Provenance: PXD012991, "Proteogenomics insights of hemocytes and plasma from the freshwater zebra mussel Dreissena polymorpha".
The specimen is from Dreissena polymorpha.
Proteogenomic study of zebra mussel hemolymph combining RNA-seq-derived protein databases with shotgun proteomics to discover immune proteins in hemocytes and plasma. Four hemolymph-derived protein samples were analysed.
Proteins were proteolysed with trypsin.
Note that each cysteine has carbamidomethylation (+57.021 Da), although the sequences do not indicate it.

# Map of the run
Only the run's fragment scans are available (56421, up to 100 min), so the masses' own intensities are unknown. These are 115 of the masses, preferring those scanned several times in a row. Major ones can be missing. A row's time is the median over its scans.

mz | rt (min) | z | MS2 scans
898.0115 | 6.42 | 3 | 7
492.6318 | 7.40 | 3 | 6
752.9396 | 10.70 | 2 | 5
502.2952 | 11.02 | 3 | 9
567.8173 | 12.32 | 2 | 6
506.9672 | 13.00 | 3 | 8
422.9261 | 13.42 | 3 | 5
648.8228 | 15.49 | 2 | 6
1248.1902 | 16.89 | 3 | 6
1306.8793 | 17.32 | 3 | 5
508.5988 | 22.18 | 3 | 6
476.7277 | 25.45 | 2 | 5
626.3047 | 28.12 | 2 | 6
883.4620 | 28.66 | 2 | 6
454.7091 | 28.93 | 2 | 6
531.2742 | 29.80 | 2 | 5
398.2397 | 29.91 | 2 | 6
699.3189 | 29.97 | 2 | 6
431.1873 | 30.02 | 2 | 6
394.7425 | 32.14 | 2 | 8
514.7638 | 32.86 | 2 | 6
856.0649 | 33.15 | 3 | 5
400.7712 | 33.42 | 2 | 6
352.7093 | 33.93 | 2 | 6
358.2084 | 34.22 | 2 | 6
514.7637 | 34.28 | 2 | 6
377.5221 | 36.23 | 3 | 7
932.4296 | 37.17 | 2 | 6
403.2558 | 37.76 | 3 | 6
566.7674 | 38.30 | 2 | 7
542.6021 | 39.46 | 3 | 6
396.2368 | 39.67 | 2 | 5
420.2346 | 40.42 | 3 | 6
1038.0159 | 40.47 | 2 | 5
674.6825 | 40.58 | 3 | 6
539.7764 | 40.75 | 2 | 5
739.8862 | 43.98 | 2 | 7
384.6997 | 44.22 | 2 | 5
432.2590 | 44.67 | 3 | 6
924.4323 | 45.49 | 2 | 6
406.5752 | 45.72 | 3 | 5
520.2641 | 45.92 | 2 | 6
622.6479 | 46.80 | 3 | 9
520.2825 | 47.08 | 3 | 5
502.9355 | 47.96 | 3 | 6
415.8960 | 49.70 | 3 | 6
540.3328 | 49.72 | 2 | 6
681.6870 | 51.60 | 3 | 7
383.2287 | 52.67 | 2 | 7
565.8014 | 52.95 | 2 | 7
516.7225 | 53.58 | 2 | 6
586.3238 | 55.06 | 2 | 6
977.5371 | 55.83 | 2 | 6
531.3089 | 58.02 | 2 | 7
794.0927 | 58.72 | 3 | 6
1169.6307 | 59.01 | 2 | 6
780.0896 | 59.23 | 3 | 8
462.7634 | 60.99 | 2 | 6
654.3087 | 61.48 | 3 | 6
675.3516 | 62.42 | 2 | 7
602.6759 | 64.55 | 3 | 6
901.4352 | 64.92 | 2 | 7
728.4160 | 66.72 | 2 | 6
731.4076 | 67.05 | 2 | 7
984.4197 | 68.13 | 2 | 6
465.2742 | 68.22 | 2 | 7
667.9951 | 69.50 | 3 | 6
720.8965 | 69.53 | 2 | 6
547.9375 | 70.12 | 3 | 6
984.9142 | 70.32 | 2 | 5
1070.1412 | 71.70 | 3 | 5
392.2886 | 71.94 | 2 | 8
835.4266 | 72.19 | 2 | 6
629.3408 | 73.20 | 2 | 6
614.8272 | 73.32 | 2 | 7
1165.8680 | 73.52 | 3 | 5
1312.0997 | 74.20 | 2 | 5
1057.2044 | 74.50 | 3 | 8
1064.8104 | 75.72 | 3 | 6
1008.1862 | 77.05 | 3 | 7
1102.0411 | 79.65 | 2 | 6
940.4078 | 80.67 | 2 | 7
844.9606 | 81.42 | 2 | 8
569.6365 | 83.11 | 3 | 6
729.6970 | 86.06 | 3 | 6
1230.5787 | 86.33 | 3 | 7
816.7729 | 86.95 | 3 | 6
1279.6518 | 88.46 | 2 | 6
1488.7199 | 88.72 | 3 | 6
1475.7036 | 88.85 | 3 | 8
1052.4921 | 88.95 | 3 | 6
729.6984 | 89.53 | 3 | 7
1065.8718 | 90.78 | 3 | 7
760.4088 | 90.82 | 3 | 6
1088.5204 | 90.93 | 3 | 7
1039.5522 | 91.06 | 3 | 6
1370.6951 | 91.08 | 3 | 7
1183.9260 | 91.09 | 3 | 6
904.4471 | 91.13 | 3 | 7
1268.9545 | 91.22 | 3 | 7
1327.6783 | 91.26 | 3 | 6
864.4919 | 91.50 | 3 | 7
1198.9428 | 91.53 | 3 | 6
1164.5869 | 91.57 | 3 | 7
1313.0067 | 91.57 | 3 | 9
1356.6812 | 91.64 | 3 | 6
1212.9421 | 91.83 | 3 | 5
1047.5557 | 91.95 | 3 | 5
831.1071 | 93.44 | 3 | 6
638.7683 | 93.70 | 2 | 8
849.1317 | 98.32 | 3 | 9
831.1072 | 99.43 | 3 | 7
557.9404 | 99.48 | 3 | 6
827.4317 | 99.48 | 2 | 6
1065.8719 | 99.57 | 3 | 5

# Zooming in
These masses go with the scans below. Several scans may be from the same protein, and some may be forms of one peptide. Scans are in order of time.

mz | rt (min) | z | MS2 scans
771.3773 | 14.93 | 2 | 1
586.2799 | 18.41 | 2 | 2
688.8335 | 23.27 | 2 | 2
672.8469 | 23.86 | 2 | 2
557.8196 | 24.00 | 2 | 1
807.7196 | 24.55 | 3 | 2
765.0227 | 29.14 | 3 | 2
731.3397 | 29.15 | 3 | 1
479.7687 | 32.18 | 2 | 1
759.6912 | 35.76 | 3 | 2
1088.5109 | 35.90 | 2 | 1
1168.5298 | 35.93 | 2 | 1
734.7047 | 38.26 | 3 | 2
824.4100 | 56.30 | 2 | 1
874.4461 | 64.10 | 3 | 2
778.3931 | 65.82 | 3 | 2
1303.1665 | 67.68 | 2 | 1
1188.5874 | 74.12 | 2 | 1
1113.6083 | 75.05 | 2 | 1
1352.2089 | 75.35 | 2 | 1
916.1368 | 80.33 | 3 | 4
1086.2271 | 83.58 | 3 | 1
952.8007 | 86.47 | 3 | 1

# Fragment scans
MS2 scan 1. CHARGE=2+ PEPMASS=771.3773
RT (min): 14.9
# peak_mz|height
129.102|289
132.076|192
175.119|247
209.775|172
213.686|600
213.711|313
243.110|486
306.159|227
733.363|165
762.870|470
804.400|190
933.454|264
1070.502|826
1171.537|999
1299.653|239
Peptide call: NQKTHEAQVAEMR
Probability correct: 0.99
Protein: Myosin motor domain-containing protein (DPMN_026642, A0A9D4RDQ0)
Assigned peaks: y1 at 175.119 | b2 at 243.110 | y2 at 306.159 | y6 at 733.363 | precursor-NH3^2 at 762.870 | y7 at 804.400 | y8 at 933.454 | y9 at 1070.502 | y10 at 1171.537 | y11 at 1299.653

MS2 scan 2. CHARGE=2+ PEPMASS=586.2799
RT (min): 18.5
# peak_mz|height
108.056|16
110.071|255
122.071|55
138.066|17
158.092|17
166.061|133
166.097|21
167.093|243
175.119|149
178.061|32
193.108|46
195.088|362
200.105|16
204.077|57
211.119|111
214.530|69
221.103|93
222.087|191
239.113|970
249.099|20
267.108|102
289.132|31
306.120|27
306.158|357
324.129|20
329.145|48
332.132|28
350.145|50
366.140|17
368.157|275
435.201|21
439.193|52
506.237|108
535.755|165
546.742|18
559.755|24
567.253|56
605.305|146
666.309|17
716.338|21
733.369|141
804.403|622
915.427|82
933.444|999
Against scan 1, the neutral mass is about 370.19 Da lighter. The peaks in common include scan 1's y1, y2, y6, y7 and y8.
Peptide call: THEAQVAEMR
Probability correct: 0.99
Protein: Myosin motor domain-containing protein (DPMN_026642, A0A9D4RDQ0)
Assigned peaks: immonium H at 110.071 | y1-NH3 at 158.092 | y1 at 175.119 | a2 at 211.119 | b2-H2O at 221.103 | b2 at 239.113 | int. HE-H2O at 249.099 | int. HE at 267.108 | y2-NH3 at 289.132 | y2 at 306.158 | int. EAQ at 329.145 | b3-H2O at 350.145 | b3 at 368.157 | y3 at 435.201 | b4 at 439.193 | y4 at 506.237 | y9^2 at 535.755 | b5 at 567.253 | y5 at 605.305 | y6-NH3 at 716.338 | y6 at 733.369 | y7 at 804.403 | y8-H2O at 915.427 | y8 at 933.444

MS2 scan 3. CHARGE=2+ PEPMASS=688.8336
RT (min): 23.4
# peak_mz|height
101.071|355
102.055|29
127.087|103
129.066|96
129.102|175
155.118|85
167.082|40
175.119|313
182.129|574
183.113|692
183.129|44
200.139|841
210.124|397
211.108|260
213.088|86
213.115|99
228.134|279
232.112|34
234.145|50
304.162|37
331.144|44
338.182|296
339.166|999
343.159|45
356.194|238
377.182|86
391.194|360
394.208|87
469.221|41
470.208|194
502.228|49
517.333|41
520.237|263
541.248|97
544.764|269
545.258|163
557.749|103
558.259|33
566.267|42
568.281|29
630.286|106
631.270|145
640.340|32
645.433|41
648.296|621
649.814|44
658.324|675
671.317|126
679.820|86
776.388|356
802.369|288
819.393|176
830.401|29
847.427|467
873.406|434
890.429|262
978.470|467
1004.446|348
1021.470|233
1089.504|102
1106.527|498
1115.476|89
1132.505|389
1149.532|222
Peptide call: QVQMAK[Carbamyl]QESER
Probability correct: 0.90
Protein: Myosin motor domain-containing protein (DPMN_026642, A0A9D4RDQ0)
Assigned peaks: a1 at 101.071 | immonium E at 102.055 | y1 at 175.119 | a2 at 200.139 | b2-H2O at 210.124 | b2-NH3 at 211.108 | b2 at 228.134 | y2 at 304.162 | int. QMA at 331.144 | b3-H2O at 338.182 | b3-NH3 at 339.166 | b3 at 356.194 | y3 at 391.194 | b4-H2O at 469.221 | b4-NH3 at 470.208 | y4-H2O at 502.228 | y4 at 520.237 | b5-NH3 at 541.248 | y9-H2O^2 at 566.267 | y5-H2O at 630.286 | y5-NH3 at 631.270 | y5 at 648.296 | precursor-H2O^2 at 679.820 | y6-NH3 at 802.369 | y6 at 819.393 | y7-NH3 at 873.406 | y7 at 890.429 | y8-NH3 at 1004.446 | y8 at 1021.470 | y9-NH3 at 1132.505 | y9 at 1149.532

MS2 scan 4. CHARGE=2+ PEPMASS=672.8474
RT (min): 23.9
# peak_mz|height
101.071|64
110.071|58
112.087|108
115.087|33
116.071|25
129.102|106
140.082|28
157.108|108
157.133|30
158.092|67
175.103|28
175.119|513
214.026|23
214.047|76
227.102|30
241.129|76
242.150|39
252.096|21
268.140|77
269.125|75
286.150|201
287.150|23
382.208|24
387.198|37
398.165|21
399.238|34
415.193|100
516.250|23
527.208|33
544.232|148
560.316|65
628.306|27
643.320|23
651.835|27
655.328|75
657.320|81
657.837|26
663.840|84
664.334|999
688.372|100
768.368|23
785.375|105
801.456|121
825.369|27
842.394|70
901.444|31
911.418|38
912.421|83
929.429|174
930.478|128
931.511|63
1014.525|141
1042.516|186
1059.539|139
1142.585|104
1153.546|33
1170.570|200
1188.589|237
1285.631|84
Peptide call: REEEIQGSLQR
Probability correct: 0.99
Protein: Myosin motor domain-containing protein (DPMN_026642, A0A9D4RDQ0)
Assigned peaks: immonium Q at 101.071 | immonium R-NH3 at 112.087 | y1-H2O at 157.108 | y1-NH3 at 158.092 | y1 at 175.119 | int. IQ at 242.150 | b2-H2O at 268.140 | b2-NH3 at 269.125 | b2 at 286.150 | a3 at 387.198 | b3-NH3 at 398.165 | y3-NH3 at 399.238 | b3 at 415.193 | b4-NH3 at 527.208 | b4 at 544.232 | y5 at 560.316 | b5 at 657.320 | precursor-H2O^2 at 663.840 | precursor-NH3^2 at 664.334 | y6 at 688.372 | b6 at 785.375 | y7 at 801.456 | b7-NH3 at 825.369 | b7 at 842.394 | b8-H2O at 911.418 | b8 at 929.429 | a9 at 1014.525 | b9 at 1042.516 | y9 at 1059.539 | a10 at 1142.585 | b10-NH3 at 1153.546 | b10 at 1170.570 | y10 at 1188.589

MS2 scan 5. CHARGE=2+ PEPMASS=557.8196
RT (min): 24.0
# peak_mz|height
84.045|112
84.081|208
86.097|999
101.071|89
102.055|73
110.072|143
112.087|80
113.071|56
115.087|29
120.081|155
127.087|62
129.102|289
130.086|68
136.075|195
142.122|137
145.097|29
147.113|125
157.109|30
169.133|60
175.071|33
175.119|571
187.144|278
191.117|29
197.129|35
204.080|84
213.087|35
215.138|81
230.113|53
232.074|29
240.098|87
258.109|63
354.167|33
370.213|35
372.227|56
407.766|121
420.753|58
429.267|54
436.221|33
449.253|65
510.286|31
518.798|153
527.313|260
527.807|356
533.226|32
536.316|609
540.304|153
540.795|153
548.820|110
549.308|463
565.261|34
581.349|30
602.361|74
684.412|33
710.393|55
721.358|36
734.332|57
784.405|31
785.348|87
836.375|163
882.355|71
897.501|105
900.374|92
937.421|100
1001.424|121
Peptide call: no reliable match

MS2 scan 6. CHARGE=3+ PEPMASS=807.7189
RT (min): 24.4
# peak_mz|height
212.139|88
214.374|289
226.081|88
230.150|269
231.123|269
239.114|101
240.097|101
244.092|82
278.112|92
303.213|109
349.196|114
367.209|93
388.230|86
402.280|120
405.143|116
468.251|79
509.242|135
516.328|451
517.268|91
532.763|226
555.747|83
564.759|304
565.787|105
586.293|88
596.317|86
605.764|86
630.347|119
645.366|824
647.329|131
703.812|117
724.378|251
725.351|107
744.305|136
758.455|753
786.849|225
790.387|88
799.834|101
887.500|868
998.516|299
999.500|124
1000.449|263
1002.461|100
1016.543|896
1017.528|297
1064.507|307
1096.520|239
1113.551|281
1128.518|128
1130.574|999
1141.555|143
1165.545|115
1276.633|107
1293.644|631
Peptide call: TKHTQQM[Oxidation]EQYNEELENVRK
Probability correct: 0.99
Protein: Myosin motor domain-containing protein (DPMN_026642, A0A9D4RDQ0)
Assigned peaks: b2-H2O at 212.139 | int. NE-H2O at 226.081 | b2 at 230.150 | int. HT at 239.114 | int. NE at 244.092 | int. YN at 278.112 | y2 at 303.213 | b3-H2O at 349.196 | b3 at 367.209 | y3 at 402.280 | int. QM[Oxidation]E at 405.143 | b4 at 468.251 | y4 at 516.328 | b9-H2O^2 at 555.747 | b9^2 at 564.759 | y9^2 at 565.787 | b5 at 596.317 | y5 at 645.366 | y10^2 at 647.329 | b6 at 724.378 | y6 at 758.455 | y7 at 887.500 | y8-H2O at 998.516 | y8-NH3 at 999.500 | b8 at 1000.449 | y8 at 1016.543 | y17-CH4SO^2 at 1064.507 | y17^2 at 1096.520 | y9-NH3 at 1113.551 | b9 at 1128.518 | y9 at 1130.574 | y10-NH3 at 1276.633 | y10 at 1293.644

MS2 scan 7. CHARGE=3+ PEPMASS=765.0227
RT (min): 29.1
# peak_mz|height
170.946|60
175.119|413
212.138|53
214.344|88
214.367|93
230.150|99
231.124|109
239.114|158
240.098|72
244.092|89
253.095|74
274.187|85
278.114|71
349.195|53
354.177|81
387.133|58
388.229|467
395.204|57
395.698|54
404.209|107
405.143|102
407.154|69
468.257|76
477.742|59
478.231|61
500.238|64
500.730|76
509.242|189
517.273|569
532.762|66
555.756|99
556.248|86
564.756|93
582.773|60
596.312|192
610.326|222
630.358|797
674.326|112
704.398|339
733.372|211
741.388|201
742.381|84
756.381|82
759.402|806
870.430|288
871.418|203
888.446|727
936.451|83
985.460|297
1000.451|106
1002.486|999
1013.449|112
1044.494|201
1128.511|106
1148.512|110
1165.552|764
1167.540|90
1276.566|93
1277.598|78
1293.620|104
Against scan 6, this peptide measures about 128.09 Da lighter. Shared peaks include that scan's b2, b4, b5, b8, b9 and b9^2. Moved by the same mass: scan 6's y2 to 175.119 (y1 here), y3 to 274.187 (y2 here), y4 to 388.229 (y3 here), y5 to 517.273 (y4 here), y6 to 630.358 (y5 here).
Peptide call: TKHTQQM[Oxidation]EQYNEELENVR
Probability correct: 0.99
Protein: Myosin motor domain-containing protein (DPMN_026642, A0A9D4RDQ0)
Assigned peaks: y1 at 175.119 | b2-H2O at 212.138 | b2 at 230.150 | int. HT at 239.114 | int. NE at 244.092 | y2 at 274.187 | int. YN at 278.114 | b3-H2O at 349.195 | b6-NH3^2 at 354.177 | int. QM[Oxidation]E-H2O at 387.133 | y3 at 388.229 | int. QM[Oxidation]E at 405.143 | int. YNE at 407.154 | b4 at 468.257 | b8^2 at 500.730 | y4 at 517.273 | b9-H2O^2 at 555.756 | b9-NH3^2 at 556.248 | b9^2 at 564.756 | b5 at 596.312 | y5 at 630.358 | y6-H2O at 741.388 | y6-NH3 at 742.381 | y6 at 759.402 | y7-H2O at 870.430 | b7 at 871.418 | y7 at 888.446 | b8-CH4SO at 936.451 | y8-NH3 at 985.460 | b8 at 1000.451 | y8 at 1002.486 | b9 at 1128.511 | y9-NH3 at 1148.512 | y9 at 1165.552 | y10 at 1293.620

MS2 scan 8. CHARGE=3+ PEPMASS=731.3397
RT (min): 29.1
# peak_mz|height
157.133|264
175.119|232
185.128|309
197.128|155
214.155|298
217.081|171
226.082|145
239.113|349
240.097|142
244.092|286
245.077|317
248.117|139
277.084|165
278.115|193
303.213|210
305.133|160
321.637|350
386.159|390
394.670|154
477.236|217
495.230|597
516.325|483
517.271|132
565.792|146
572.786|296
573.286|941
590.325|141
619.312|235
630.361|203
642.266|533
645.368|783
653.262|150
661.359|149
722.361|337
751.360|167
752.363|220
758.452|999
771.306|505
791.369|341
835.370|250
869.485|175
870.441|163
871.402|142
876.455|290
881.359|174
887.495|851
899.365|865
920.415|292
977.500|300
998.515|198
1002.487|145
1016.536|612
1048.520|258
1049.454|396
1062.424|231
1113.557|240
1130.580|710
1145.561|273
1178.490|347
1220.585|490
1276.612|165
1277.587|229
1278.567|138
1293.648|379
Relative to scan 6, the neutral mass is about 229.14 Da lighter. Recurring here: that scan's y4, y5, y6, y7, y8, y9, y9^2 and y10. Shifted by that mass: that scan's b4 to 239.113 (b2 here), b6 to 495.230 (b4 here), b8 to 771.306 (b6 here), b9 to 899.365 (b7 here).
Peptide call: HTQQM[Oxidation]EQYNEELENVRK
Probability correct: 0.99
Protein: Myosin motor domain-containing protein (DPMN_026642, A0A9D4RDQ0)
Assigned peaks: int. NE-H2O at 226.082 | b2 at 239.113 | int. NE at 244.092 | b4^2 at 248.117 | int. M[Oxidation]E at 277.084 | int. YN at 278.115 | y2 at 303.213 | b5^2 at 321.637 | b6^2 at 386.159 | b4 at 495.230 | y4 at 516.325 | y9^2 at 565.792 | b5 at 642.266 | y5 at 645.368 | b10^2 at 653.262 | y6 at 758.452 | b6 at 771.306 | b7-CH4SO at 835.370 | y7-H2O at 869.485 | b7-H2O at 881.359 | y7 at 887.495 | b7 at 899.365 | y8-H2O at 998.515 | y8 at 1016.536 | b8 at 1062.424 | y9-NH3 at 1113.557 | y9 at 1130.580 | y10-NH3 at 1276.612 | y10 at 1293.648

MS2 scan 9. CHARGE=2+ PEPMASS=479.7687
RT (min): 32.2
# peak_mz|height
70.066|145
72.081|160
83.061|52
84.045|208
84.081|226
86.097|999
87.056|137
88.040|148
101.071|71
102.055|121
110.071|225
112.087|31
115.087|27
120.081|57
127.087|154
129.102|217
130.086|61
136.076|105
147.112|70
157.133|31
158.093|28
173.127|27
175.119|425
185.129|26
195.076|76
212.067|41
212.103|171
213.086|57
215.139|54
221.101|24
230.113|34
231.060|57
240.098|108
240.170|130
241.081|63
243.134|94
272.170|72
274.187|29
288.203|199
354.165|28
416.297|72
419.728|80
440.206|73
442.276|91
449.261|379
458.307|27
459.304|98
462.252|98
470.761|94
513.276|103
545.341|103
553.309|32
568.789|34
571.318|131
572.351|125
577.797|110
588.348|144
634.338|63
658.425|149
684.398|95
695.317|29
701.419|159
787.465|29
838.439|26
Peptide call: no confident match

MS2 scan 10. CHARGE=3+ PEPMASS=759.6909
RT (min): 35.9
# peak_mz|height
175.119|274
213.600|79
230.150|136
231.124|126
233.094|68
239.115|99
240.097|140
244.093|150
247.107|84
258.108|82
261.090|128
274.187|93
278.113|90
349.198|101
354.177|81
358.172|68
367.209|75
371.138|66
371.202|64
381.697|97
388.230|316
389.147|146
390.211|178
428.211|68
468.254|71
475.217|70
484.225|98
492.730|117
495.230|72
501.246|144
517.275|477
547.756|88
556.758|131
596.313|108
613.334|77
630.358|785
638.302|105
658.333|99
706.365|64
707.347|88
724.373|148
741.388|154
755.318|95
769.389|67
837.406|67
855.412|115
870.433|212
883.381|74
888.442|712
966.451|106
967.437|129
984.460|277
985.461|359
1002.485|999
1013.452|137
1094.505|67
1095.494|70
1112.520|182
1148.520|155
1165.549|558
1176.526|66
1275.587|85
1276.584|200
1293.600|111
Compared with scan 7, the neutral mass is about 16.00 Da lighter. Shared peaks include scan 7's y2, y3, y4, y5, y7, y8, y9 and y10. Shifted by that mass, divided by the ion's charge: scan 7's b7 to 855.412, b8 to 984.460, b8^2 to 492.730, b9 to 1112.520, b9^2 to 556.758.
Peptide call: TKHTQQMEQYNEELENVR
Probability correct: 0.99
Protein: Myosin motor domain-containing protein (DPMN_026642, A0A9D4RDQ0)
Assigned peaks: y1 at 175.119 | b2 at 230.150 | int. ME-CO at 233.094 | int. HT at 239.115 | int. EQ-H2O at 240.097 | int. NE at 244.093 | int. EQ at 258.108 | int. ME at 261.090 | y2 at 274.187 | int. YN at 278.113 | b3-H2O at 349.198 | b6-NH3^2 at 354.177 | int. TQQ at 358.172 | b3 at 367.209 | int. QME-H2O at 371.138 | y3-NH3 at 371.202 | y3 at 388.230 | int. QME at 389.147 | b7^2 at 428.211 | b4 at 468.254 | b8-NH3^2 at 484.225 | b8^2 at 492.730 | int. HTQQ at 495.230 | y4 at 517.275 | b9-H2O^2 at 547.756 | b9^2 at 556.758 | b5 at 596.313 | y5-NH3 at 613.334 | y5 at 630.358 | b10^2 at 638.302 | b6-H2O at 706.365 | b6-NH3 at 707.347 | b6 at 724.373 | y6-H2O at 741.388 | b7-H2O at 837.406 | b7 at 855.412 | y7-H2O at 870.433 | y7 at 888.442 | b8-H2O at 966.451 | b8-NH3 at 967.437 | b8 at 984.460 | y8-NH3 at 985.461 | y8 at 1002.485 | b9-H2O at 1094.505 | b9-NH3 at 1095.494 | b9 at 1112.520 | y9-NH3 at 1148.520 | y9 at 1165.549 | b10 at 1275.587 | y10-NH3 at 1276.584 | y10 at 1293.600

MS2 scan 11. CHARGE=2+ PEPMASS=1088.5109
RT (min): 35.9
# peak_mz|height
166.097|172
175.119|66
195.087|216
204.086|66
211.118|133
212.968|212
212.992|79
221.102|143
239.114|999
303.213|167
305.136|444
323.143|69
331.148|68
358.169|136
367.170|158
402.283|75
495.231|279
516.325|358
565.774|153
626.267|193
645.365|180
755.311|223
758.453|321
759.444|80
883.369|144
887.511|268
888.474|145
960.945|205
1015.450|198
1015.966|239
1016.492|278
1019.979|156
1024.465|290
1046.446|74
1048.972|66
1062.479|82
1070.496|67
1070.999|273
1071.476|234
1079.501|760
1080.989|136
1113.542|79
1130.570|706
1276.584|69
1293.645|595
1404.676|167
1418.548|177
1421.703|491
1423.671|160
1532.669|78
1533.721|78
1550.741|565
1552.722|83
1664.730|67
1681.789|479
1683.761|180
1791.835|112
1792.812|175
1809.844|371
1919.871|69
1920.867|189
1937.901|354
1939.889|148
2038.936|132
Compared with scan 8, this peptide measures about 15.99 Da lighter. The peaks in common include scan 8's b2, b4, y2, y4, y5, y6, y9 and y10. Moved by the same mass: that scan's b5 to 626.267, b6 to 755.311, b7 to 883.369, b8 to 1046.446.
Peptide call: HTQQMEQYNEELENVRK
Probability correct: 0.99
Protein: Myosin motor domain-containing protein (DPMN_026642, A0A9D4RDQ0)
Assigned peaks: a2 at 211.118 | b2-H2O at 221.102 | b2 at 239.114 | y2 at 303.213 | int. TQQ at 358.169 | b3 at 367.170 | y3 at 402.283 | b4 at 495.231 | y4 at 516.325 | b5 at 626.267 | y5 at 645.365 | b6 at 755.311 | y6 at 758.453 | b7 at 883.369 | y15-NH3^2 at 960.945 | b16^2 at 1015.450 | y16^2 at 1019.979 | b8 at 1046.446 | precursor-H2O^2 at 1079.501 | y9-NH3 at 1113.542 | y9 at 1130.570 | y10 at 1293.645 | y11-NH3 at 1404.676 | b11 at 1418.548 | y11 at 1421.703 | y12-NH3 at 1533.721 | y12 at 1550.741 | y13-NH3 at 1664.730 | y13 at 1681.789 | y14-H2O at 1791.835 | y14-NH3 at 1792.812 | y14 at 1809.844 | y15-H2O at 1919.871 | y15-NH3 at 1920.867 | y15 at 1937.901 | y16 at 2038.936

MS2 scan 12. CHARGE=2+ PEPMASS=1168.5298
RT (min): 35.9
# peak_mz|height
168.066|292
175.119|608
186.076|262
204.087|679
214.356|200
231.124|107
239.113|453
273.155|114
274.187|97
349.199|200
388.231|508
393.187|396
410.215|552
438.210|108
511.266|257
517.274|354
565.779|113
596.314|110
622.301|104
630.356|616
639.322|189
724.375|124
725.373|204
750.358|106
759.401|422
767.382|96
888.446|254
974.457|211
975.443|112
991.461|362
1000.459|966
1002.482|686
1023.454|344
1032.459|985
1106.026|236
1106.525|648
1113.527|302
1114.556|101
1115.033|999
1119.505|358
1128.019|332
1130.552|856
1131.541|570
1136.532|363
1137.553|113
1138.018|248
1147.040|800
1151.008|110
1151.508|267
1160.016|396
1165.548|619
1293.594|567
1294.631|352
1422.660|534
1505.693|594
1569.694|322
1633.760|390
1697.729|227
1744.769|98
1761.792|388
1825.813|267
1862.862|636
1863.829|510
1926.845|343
Compared with scan 7, this peptide measures about 43.00 Da heavier. Recurring here: scan 7's y3, y4, y5, y6, y7, y8, y9 and y10. Shifted by that mass: that scan's b2 to 273.155, b4 to 511.266, b5 to 639.322.
Peptide call: TK[Carbamyl]HTQQM[Oxidation]EQYNEELENVR
Probability correct: 0.75
Other contenders: [Carbamyl]-TKHTQQM[Oxidation]EQYNEELENVR (0.10)
The doubt is over which residue is modified.
Protein: Myosin motor domain-containing protein (DPMN_026642, A0A9D4RDQ0)
Assigned peaks, assuming the first: y1 at 175.119 | int. HT at 239.113 | b2 at 273.155 | y2 at 274.187 | y3 at 388.231 | b3-NH3 at 393.187 | b3 at 410.215 | b4 at 511.266 | y4 at 517.274 | b5-NH3 at 622.301 | y5 at 630.356 | b5 at 639.322 | b6-NH3 at 750.358 | y6 at 759.401 | b6 at 767.382 | y7 at 888.446 | y16-CH4SO^2 at 1000.459 | y8 at 1002.482 | y16-H2O^2 at 1023.454 | y16^2 at 1032.459 | precursor-CH4SO^2 at 1136.532 | precursor-NH3^2 at 1160.016 | y9 at 1165.548 | y10 at 1293.594 | y11 at 1422.660 | y12-CH4SO at 1505.693 | y12 at 1569.694 | y13 at 1697.729 | y14 at 1825.813 | y15-CH4SO at 1862.862 | y15 at 1926.845

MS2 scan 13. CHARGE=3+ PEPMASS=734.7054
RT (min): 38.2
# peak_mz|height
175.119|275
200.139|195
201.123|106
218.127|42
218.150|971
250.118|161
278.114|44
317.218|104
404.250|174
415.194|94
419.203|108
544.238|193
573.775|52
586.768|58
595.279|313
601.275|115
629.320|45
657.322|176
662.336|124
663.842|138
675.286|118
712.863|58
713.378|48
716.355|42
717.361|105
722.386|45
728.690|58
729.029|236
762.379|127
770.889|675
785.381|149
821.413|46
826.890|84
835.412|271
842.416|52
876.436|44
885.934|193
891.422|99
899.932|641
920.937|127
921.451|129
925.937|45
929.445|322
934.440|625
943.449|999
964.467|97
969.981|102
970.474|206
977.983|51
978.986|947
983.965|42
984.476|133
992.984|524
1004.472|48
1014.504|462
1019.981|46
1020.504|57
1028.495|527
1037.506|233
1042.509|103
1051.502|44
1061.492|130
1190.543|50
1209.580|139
Against scan 4, this peptide measures about 857.41 Da heavier. Recurring here: that scan's b3, b4, b5, b6 and b9.
Peptide call: REEEIQGSLQRVDEESVAK
Probability correct: 0.99
Protein: Myosin motor domain-containing protein (DPMN_026642, A0A9D4RDQ0)
Assigned peaks: y2-H2O at 200.139 | y2-NH3 at 201.123 | y2 at 218.150 | y3 at 317.218 | y4 at 404.250 | b3 at 415.194 | b4 at 544.238 | b5 at 657.322 | y6 at 662.336 | b11^2 at 663.842 | b12^2 at 713.378 | precursor-NH3^3 at 729.029 | b13-NH3^2 at 762.379 | b13^2 at 770.889 | b6 at 785.381 | b14-NH3^2 at 826.890 | b14^2 at 835.412 | y8 at 876.436 | b15-NH3^2 at 891.422 | b15^2 at 899.932 | b16-H2O^2 at 934.440 | b16^2 at 943.449 | b17-NH3^2 at 984.476 | b17^2 at 992.984 | b18-NH3^2 at 1019.981 | b18^2 at 1028.495 | b9 at 1042.509

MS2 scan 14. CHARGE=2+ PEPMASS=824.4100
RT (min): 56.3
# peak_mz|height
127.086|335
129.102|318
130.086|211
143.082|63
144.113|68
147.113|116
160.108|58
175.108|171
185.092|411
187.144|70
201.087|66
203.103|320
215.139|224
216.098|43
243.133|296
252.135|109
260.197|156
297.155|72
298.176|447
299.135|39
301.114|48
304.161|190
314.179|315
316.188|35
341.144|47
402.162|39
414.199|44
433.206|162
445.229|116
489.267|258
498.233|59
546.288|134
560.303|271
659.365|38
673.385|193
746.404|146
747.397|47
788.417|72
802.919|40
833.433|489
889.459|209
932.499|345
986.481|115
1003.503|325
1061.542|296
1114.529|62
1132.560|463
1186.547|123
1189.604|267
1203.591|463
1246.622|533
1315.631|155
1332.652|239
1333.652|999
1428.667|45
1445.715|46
Peptide call: TTLEAENTDLANDLK
Probability correct: 0.99
Protein: Myosin motor domain-containing protein (DPMN_026642, A0A9D4RDQ0)
Assigned peaks: y1-H2O at 129.102 | y1-NH3 at 130.086 | y1 at 147.113 | a2 at 175.108 | b2-H2O at 185.092 | int. TL-CO at 187.144 | int. EA at 201.087 | b2 at 203.103 | int. TL at 215.139 | int. NT at 216.098 | int. LE at 243.133 | y2 at 260.197 | b3-H2O at 298.176 | int. AND at 301.114 | b3 at 316.188 | int. DLAN at 414.199 | b4 at 445.229 | y4 at 489.267 | y5 at 560.303 | y6 at 673.385 | y7 at 788.417 | y8 at 889.459 | y9-NH3 at 986.481 | y9 at 1003.503 | y10-H2O at 1114.529 | y10 at 1132.560 | y11-NH3 at 1186.547 | y11 at 1203.591 | y13-NH3 at 1428.667 | y13 at 1445.715

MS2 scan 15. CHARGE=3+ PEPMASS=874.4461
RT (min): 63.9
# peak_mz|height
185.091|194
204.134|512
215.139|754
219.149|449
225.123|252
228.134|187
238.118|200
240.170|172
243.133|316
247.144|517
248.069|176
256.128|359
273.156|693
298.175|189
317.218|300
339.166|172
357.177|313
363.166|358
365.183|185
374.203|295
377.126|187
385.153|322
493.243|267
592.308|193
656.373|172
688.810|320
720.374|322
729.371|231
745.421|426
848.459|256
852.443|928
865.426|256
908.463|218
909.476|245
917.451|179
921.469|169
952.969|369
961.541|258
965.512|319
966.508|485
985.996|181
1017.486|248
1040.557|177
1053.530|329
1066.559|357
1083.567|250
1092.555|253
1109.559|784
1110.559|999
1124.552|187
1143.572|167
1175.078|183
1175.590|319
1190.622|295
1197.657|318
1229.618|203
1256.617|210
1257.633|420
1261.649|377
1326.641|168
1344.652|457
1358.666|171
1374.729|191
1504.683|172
Peptide call: TK[Carbamyl]TTLEAENTDLANDLKQVQM[Oxidation]AK
Probability correct: 0.90
Protein: Myosin motor domain-containing protein (DPMN_026642, A0A9D4RDQ0)
Assigned peaks: b2-NH3 at 256.128 | b2 at 273.156 | b3-NH3 at 357.177 | y3 at 365.183 | b3 at 374.203 | y4 at 493.243 | y5 at 592.308 | y6-CH4SO at 656.373 | y6 at 720.374 | y7 at 848.459 | b8 at 917.451 | y17^2 at 952.969 | y8 at 961.541 | y18^2 at 1017.486 | y20-CH4SO^2 at 1092.555 | y20^2 at 1124.552 | y21^2 at 1175.078 | y21^2 M+1 at 1175.590 | y10 at 1190.622 | y11-CH4SO at 1197.657 | y11 at 1261.649 | y12 at 1374.729

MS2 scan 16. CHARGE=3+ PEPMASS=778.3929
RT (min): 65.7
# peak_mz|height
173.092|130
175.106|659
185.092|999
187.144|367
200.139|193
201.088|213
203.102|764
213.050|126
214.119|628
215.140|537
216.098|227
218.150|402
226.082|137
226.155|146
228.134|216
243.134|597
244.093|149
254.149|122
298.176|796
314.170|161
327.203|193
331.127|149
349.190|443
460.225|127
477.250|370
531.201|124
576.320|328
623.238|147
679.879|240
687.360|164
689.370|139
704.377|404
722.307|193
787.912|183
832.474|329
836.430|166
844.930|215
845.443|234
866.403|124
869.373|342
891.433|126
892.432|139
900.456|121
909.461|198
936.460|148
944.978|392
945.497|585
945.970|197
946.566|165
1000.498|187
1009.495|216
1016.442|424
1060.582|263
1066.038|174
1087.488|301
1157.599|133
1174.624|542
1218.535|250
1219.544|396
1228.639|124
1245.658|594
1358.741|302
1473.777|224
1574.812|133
Compared with scan 14, the neutral mass is about 685.35 Da heavier. Shared peaks include that scan's b2. Moved by the same mass: scan 14's y1 to 832.474 (y7 here), y4 to 1174.624 (y10 here), y5 to 1245.658 (y11 here), y6 to 1358.741 (y12 here), y7 to 1473.777 (y13 here).
Peptide call: TTLEAENTDLANDLKQVQMAK
Probability correct: 0.99
Protein: Myosin motor domain-containing protein (DPMN_026642, A0A9D4RDQ0)
Assigned peaks: int. EA-CO at 173.092 | a2 at 175.106 | b2-H2O at 185.092 | int. TL-CO at 187.144 | y2-H2O at 200.139 | int. EA at 201.088 | b2 at 203.102 | int. TL at 215.140 | int. NT at 216.098 | y2 at 218.150 | int. EN-H2O at 226.082 | int. QV at 228.134 | int. LE at 243.134 | int. EN at 244.093 | b3-H2O at 298.176 | int. LEA at 314.170 | int. NTD at 331.127 | y3 at 349.190 | y4-NH3 at 460.225 | y4 at 477.250 | y5 at 576.320 | y12^2 at 679.879 | y6-NH3 at 687.360 | y6 at 704.377 | y14^2 at 787.912 | y7 at 832.474 | y15-NH3^2 at 836.430 | y15^2 at 844.930 | y16-H2O^2 at 900.456 | y16^2 at 909.461 | y17-NH3^2 at 936.460 | y17^2 at 944.978 | y18-H2O^2 at 1000.498 | y18^2 at 1009.495 | y9 at 1060.582 | y19^2 at 1066.038 | y10-NH3 at 1157.599 | y10 at 1174.624 | y11-NH3 at 1228.639 | y11 at 1245.658 | y12 at 1358.741 | y13 at 1473.777 | y14 at 1574.812
Looks chimeric with: VNIVFNYDM[Oxidation]PDDSDTYLHR/3 at m/z 777.35, with b2 at 214.119 | b3 at 327.203 | y5 at 689.370 | y7 at 891.433 | y10 at 1218.535

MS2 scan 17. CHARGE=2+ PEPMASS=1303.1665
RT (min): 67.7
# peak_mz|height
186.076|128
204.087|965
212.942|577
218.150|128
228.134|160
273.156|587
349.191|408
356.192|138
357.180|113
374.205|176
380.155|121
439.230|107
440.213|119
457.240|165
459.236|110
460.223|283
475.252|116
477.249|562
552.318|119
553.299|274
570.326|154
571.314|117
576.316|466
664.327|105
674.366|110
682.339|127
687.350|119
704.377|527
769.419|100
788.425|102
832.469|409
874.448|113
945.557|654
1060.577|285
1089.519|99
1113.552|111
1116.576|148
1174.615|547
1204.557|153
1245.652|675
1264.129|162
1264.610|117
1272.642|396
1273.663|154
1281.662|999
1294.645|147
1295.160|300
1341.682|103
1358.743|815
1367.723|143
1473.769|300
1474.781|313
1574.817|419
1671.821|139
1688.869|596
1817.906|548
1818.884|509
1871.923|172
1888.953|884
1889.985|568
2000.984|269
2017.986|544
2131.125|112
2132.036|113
Compared with scan 15, this peptide measures about 16.00 Da lighter. Shared peaks include scan 15's b2 and b3. Moved by the same mass: scan 15's y3 to 349.191, y4 to 477.249, y5 to 576.316, y6 to 704.377, y7 to 832.469.
Peptide call: TK[Carbamyl]TTLEAENTDLANDLKQVQMAK
Probability correct: 0.90
Protein: Myosin motor domain-containing protein (DPMN_026642, A0A9D4RDQ0)
Assigned peaks: y2 at 218.150 | int. QV at 228.134 | b2 at 273.156 | y3 at 349.191 | b3-H2O at 356.192 | b3-NH3 at 357.180 | b3 at 374.205 | b4-H2O at 457.240 | y4-H2O at 459.236 | y4-NH3 at 460.223 | b4 at 475.252 | y4 at 477.249 | b5-H2O at 570.326 | b5-NH3 at 571.314 | y5 at 576.316 | y6-NH3 at 687.350 | y6 at 704.377 | b7 at 788.425 | y7 at 832.469 | y8 at 945.557 | y9 at 1060.577 | y20^2 at 1116.576 | y10 at 1174.615 | y11 at 1245.652 | precursor-NH3^2 at 1294.645 | y12 at 1358.743 | y13 at 1473.769 | y13 M+1 at 1474.781 | y14 at 1574.817 | y15-NH3 at 1671.821 | y15 at 1688.869 | y16 at 1817.906 | y17-NH3 at 1871.923 | y17 at 1888.953 | y18-NH3 at 2000.984 | y18 at 2017.986

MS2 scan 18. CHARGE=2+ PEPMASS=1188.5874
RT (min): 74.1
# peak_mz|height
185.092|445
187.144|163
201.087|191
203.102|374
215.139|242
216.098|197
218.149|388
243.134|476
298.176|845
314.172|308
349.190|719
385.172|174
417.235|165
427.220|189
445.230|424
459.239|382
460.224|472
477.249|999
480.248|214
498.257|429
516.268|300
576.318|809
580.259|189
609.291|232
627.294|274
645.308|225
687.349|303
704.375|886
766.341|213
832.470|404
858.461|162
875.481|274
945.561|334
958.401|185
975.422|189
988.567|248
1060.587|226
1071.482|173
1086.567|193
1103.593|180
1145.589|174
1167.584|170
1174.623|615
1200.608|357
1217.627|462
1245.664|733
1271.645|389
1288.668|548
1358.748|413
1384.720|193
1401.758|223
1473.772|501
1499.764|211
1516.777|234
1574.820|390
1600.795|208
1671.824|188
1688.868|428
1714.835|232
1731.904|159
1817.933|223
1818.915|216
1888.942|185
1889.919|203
Compared with scan 16, this peptide measures about 43.00 Da heavier. Recurring here: scan 16's b2, y2, y3, y4, y5 and y6. Shifted by that mass: scan 16's y7 to 875.481, y9 to 1103.593, y10 to 1217.627, y11 to 1288.668, y12 to 1401.758.
Peptide call: TTLEAENTDLANDLK[Carbamyl]QVQMAK
Probability correct: 0.85
Protein: Myosin motor domain-containing protein (DPMN_026642, A0A9D4RDQ0)
Assigned peaks: b2-H2O at 185.092 | int. TL-CO at 187.144 | int. EA at 201.087 | b2 at 203.102 | int. TL at 215.139 | int. NT at 216.098 | y2 at 218.149 | int. LE at 243.134 | b3-H2O at 298.176 | int. LEA at 314.172 | y3 at 349.190 | a4 at 417.235 | b4-H2O at 427.220 | b4 at 445.230 | y4-H2O at 459.239 | y4-NH3 at 460.224 | y4 at 477.249 | b5-H2O at 498.257 | b5 at 516.268 | y5 at 576.318 | b6-H2O at 627.294 | b6 at 645.308 | y6-NH3 at 687.349 | y6 at 704.375 | y7-NH3 at 858.461 | y7 at 875.481 | b9-NH3 at 958.401 | b9 at 975.422 | y8 at 988.567 | b10-NH3 at 1071.482 | y9-NH3 at 1086.567 | y9 at 1103.593 | y10-NH3 at 1200.608 | y10 at 1217.627 | y11-NH3 at 1271.645 | y11 at 1288.668 | y12-NH3 at 1384.720 | y12 at 1401.758 | y13-NH3 at 1499.764 | y13 at 1516.777 | y14-NH3 at 1600.795 | y15-NH3 at 1714.835

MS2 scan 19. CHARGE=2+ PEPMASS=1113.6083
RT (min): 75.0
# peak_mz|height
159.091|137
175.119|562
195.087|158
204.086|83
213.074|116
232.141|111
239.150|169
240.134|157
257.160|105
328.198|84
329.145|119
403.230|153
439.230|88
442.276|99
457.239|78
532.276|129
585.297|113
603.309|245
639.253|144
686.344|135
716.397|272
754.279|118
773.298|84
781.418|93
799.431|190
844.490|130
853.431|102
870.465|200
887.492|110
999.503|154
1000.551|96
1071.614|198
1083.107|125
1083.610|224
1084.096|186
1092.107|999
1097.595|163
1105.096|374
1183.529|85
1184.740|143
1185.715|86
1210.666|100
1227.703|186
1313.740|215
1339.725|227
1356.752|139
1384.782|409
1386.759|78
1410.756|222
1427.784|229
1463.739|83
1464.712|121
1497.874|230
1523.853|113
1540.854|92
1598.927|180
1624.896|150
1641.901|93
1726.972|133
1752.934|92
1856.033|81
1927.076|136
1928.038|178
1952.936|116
Peptide call: KQAEQTLAELNIK[Carbamyl]LAEIDR
Probability correct: 0.85
Protein: Myosin motor domain-containing protein (DPMN_026642, A0A9D4RDQ0)
Assigned peaks: y1 at 175.119 | b2-H2O at 239.150 | b2-NH3 at 240.134 | b2 at 257.160 | b3 at 328.198 | int. QAE at 329.145 | y3 at 403.230 | b4-H2O at 439.230 | b4 at 457.239 | y4 at 532.276 | b5 at 585.297 | y5 at 603.309 | b6 at 686.344 | y6 at 716.397 | b7-H2O at 781.418 | b7 at 799.431 | b8-NH3 at 853.431 | b8 at 870.465 | y7 at 887.492 | b9 at 999.503 | y9-NH3 at 1097.595 | precursor-NH3^2 at 1105.096 | y10-NH3 at 1210.666 | y10 at 1227.703 | b12 at 1339.725 | y11 at 1356.752 | y12-NH3 at 1410.756 | y12 at 1427.784 | y13-NH3 at 1523.853 | y13 at 1540.854 | y14-NH3 at 1624.896 | y14 at 1641.901 | y15-NH3 at 1752.934

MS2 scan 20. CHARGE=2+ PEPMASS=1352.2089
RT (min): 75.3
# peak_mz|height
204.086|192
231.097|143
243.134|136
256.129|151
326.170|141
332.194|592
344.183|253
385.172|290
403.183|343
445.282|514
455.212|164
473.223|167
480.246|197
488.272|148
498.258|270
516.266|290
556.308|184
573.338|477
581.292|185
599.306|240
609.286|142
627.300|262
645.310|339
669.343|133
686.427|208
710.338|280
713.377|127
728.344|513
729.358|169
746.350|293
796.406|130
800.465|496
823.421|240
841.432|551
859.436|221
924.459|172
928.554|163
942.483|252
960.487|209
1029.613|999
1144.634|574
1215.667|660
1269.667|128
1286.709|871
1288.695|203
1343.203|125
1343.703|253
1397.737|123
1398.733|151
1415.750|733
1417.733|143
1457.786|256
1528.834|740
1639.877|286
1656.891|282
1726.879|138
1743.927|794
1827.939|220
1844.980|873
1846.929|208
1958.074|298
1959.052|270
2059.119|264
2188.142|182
Peptide call: ATTELETLTSQLEAADTKNIQLGQK
Probability correct: 0.99
Protein: Myosin motor domain-containing protein (DPMN_026642, A0A9D4RDQ0)
Assigned peaks: int. TE at 231.097 | int. EL at 243.134 | b3-H2O at 256.129 | int. TEL-H2O at 326.170 | y3 at 332.194 | int. TEL at 344.183 | b4-H2O at 385.172 | b4 at 403.183 | y4 at 445.282 | int. TELE at 473.223 | a5 at 488.272 | b5-H2O at 498.258 | b5 at 516.266 | y5-NH3 at 556.308 | y5 at 573.338 | b6-H2O at 627.300 | b6 at 645.310 | y6 at 686.427 | b7-H2O at 728.344 | b7 at 746.350 | y7 at 800.465 | b8-H2O at 841.432 | b8 at 859.436 | y8 at 928.554 | b9-H2O at 942.483 | b9 at 960.487 | y9 at 1029.613 | y10 at 1144.634 | y11 at 1215.667 | y12-NH3 at 1269.667 | y12 at 1286.709 | precursor-H2O^2 at 1343.203 | precursor-NH3^2 at 1343.703 | y13-H2O at 1397.737 | y13-NH3 at 1398.733 | y13 at 1415.750 | b13 at 1417.733 | y14 at 1528.834 | y15-NH3 at 1639.877 | y15 at 1656.891 | y16-NH3 at 1726.879 | y16 at 1743.927 | y17-NH3 at 1827.939 | y17 at 1844.980 | y18 at 1958.074 | y19 at 2059.119 | y20 at 2188.142

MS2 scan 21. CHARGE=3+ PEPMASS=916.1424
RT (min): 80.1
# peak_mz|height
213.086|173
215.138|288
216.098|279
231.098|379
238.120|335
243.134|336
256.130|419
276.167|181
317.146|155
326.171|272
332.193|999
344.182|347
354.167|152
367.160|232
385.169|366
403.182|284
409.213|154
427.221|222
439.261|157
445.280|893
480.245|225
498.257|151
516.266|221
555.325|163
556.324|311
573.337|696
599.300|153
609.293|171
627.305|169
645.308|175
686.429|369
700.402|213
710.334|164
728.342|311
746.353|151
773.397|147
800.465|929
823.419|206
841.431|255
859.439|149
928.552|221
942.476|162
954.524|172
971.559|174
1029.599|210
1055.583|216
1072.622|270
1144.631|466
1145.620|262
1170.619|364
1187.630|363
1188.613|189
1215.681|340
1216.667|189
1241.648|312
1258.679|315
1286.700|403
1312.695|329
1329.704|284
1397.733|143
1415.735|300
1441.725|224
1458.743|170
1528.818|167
Compared with scan 20, this peptide measures about 43.00 Da heavier. The peaks in common include scan 20's b6, b7, b8, y3, y4, y5, y6 and y7. Shifted by that mass: that scan's y8 to 971.559, y9 to 1072.622, y10 to 1187.630, y11 to 1258.679, y12 to 1329.704.
Peptide call: ATTELETLTSQLEAADTK[Carbamyl]NIQLGQK
Probability correct: 0.90
Protein: Myosin motor domain-containing protein (DPMN_026642, A0A9D4RDQ0)
Assigned peaks: int. TE-H2O at 213.086 | int. TL at 215.138 | int. SQ at 216.098 | int. TE at 231.098 | int. EL at 243.134 | b3-H2O at 256.130 | int. TSQ at 317.146 | int. TEL-H2O at 326.171 | y3 at 332.193 | int. TEL at 344.182 | b4-H2O at 385.169 | b4 at 403.182 | y4 at 445.280 | b5-H2O at 498.257 | b5 at 516.266 | y5 at 573.337 | b6-H2O at 627.305 | b6 at 645.308 | y6 at 686.429 | b7-H2O at 728.342 | b7 at 746.353 | y7 at 800.465 | b8-H2O at 841.431 | b8 at 859.439 | b9-H2O at 942.476 | y8-NH3 at 954.524 | y8 at 971.559 | y9-NH3 at 1055.583 | y9 at 1072.622 | y10-NH3 at 1170.619 | y10 at 1187.630 | y11-NH3 at 1241.648 | y11 at 1258.679 | y12-NH3 at 1312.695 | y12 at 1329.704 | y13-NH3 at 1441.725 | y13 at 1458.743

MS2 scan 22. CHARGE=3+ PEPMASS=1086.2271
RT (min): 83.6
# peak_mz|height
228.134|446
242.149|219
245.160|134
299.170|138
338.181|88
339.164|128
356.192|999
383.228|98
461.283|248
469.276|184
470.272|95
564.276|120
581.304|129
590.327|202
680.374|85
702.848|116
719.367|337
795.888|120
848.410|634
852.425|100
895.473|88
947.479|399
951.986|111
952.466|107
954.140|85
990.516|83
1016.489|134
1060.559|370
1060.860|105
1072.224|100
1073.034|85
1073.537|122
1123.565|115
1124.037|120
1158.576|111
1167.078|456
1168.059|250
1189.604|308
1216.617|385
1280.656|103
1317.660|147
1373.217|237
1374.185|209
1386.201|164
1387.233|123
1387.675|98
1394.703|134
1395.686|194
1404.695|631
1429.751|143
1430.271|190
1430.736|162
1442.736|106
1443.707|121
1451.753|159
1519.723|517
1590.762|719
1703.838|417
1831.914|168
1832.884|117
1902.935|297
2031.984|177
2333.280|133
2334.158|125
Peptide call: NIQLGQK[Carbamyl]VSTLEAQLADSQELVEEETRGK
Probability correct: 0.90
Protein: Myosin motor domain-containing protein (DPMN_026642, A0A9D4RDQ0)
Assigned peaks: b2 at 228.134 | int. IQ at 242.149 | int. QLG at 299.170 | b3-H2O at 338.181 | b3-NH3 at 339.164 | b3 at 356.192 | y4 at 461.283 | b4 at 469.276 | int. LGQK[Carbamyl] at 470.272 | y5 at 590.327 | y12^2 at 702.848 | y6 at 719.367 | y14^2 at 795.888 | y7 at 848.410 | y15^2 at 852.425 | y8 at 947.479 | y18^2 at 1016.489 | y9 at 1060.559 | y19^2 at 1073.034 | y19^2 M+1 at 1073.537 | y20^2 at 1123.565 | y21-NH3^2 at 1158.576 | y21^2 at 1167.078 | y10 at 1189.604 | y22^2 at 1216.617 | y11 at 1317.660 | y25-NH3^2 at 1386.201 | y12-NH3 at 1387.675 | y25^2 at 1394.703 | y12 at 1404.695 | y26-NH3^2 at 1442.736 | y13 at 1519.723 | y14 at 1590.762 | y15 at 1703.838 | y16 at 1831.914 | y17 at 1902.935 | y18 at 2031.984

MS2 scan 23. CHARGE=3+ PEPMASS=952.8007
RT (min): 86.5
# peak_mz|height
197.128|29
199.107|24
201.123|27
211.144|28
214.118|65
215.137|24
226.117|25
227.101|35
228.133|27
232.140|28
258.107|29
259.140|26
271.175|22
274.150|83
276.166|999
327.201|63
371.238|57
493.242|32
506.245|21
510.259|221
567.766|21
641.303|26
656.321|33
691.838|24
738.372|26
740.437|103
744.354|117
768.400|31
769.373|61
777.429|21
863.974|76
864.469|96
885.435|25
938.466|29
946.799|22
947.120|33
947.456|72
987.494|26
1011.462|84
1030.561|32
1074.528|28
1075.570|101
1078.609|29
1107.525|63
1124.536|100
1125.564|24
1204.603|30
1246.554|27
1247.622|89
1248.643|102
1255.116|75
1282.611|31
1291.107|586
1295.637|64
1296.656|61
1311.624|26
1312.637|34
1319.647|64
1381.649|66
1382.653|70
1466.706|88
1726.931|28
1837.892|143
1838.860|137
Peptide call: [Gln->pyro-Glu]-QLREMQNQLQEVLEDLETERDTR
Probability correct: 0.99
Protein: Myosin motor domain-containing protein (DPMN_026642, A0A9D4RDQ0)
Assigned peaks: a2 at 197.128 | int. QE at 258.107 | y2-NH3 at 259.140 | y4^2 at 274.150 | y2 at 276.166 | b4-NH3 at 493.242 | b8^2 at 506.245 | b4 at 510.259 | y9^2 at 567.766 | b5 at 641.303 | y12^2 at 738.372 | b6 at 769.373 | precursor-H2O^3 at 946.799 | precursor-NH3^3 at 947.120 | precursor-NH3^3 M+1 at 947.456 | y16^2 at 987.494 | b8 at 1011.462 | b9-NH3 at 1107.525 | b9 at 1124.536 | y10-NH3 at 1246.554 | b21-NH3^2 at 1282.611 | b21^2 at 1291.107 | b11 at 1381.649 | b11 M+1 at 1382.653 | b15 at 1837.892

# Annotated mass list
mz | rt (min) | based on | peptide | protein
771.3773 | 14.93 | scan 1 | NQKTHEAQVAEMR | Myosin motor domain-containing protein (A0A9D4RDQ0)
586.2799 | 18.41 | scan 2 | THEAQVAEMR | Myosin motor domain-containing protein (A0A9D4RDQ0)
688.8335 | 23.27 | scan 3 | QVQMAK[Carbamyl]QESER | Myosin motor domain-containing protein (A0A9D4RDQ0)
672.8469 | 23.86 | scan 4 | REEEIQGSLQR | Myosin motor domain-containing protein (A0A9D4RDQ0)
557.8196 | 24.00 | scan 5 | unknown | -
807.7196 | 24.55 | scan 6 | TKHTQQM[Oxidation]EQYNEELENVRK | Myosin motor domain-containing protein (A0A9D4RDQ0)
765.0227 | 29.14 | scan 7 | TKHTQQM[Oxidation]EQYNEELENVR | Myosin motor domain-containing protein (A0A9D4RDQ0)
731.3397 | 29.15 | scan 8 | HTQQM[Oxidation]EQYNEELENVRK | Myosin motor domain-containing protein (A0A9D4RDQ0)
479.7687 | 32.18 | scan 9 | unknown | -
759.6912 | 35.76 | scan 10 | TKHTQQMEQYNEELENVR | Myosin motor domain-containing protein (A0A9D4RDQ0)
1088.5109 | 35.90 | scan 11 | HTQQMEQYNEELENVRK | Myosin motor domain-containing protein (A0A9D4RDQ0)
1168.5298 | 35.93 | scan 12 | TK[Carbamyl]HTQQM[Oxidation]EQYNEELENVR (site uncertain) | Myosin motor domain-containing protein (A0A9D4RDQ0)
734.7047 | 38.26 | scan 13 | REEEIQGSLQRVDEESVAK | Myosin motor domain-containing protein (A0A9D4RDQ0)
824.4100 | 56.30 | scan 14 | TTLEAENTDLANDLK | Myosin motor domain-containing protein (A0A9D4RDQ0)
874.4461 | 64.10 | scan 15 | TK[Carbamyl]TTLEAENTDLANDLKQVQM[Oxidation]AK | Myosin motor domain-containing protein (A0A9D4RDQ0)
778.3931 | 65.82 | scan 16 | TTLEAENTDLANDLKQVQMAK | Myosin motor domain-containing protein (A0A9D4RDQ0)
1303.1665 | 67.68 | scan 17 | TK[Carbamyl]TTLEAENTDLANDLKQVQMAK | Myosin motor domain-containing protein (A0A9D4RDQ0)
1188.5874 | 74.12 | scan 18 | TTLEAENTDLANDLK[Carbamyl]QVQMAK | Myosin motor domain-containing protein (A0A9D4RDQ0)
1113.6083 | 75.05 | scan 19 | KQAEQTLAELNIK[Carbamyl]LAEIDR | Myosin motor domain-containing protein (A0A9D4RDQ0)
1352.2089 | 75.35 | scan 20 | ATTELETLTSQLEAADTKNIQLGQK | Myosin motor domain-containing protein (A0A9D4RDQ0)
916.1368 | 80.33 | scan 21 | ATTELETLTSQLEAADTK[Carbamyl]NIQLGQK | Myosin motor domain-containing protein (A0A9D4RDQ0)
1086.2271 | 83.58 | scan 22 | NIQLGQK[Carbamyl]VSTLEAQLADSQELVEEETRGK | Myosin motor domain-containing protein (A0A9D4RDQ0)
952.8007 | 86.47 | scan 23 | [Gln->pyro-Glu]-QLREMQNQLQEVLEDLETERDTR | Myosin motor domain-containing protein (A0A9D4RDQ0)

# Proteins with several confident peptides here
- Scans 1, 2, 3, 4, 6, 7, 8, 10, 11, 12, 13, 14, 15, 16, 17, 18, 19, 20, 21, 22 and 23: 15 peptides of Myosin motor domain-containing protein (DPMN_026642, A0A9D4RDQ0). These scans cover residues 981-999, 1005-1027, 1079-1110, 1118-1145, 1148-1166 and 1178-1224 of its 1856 residues.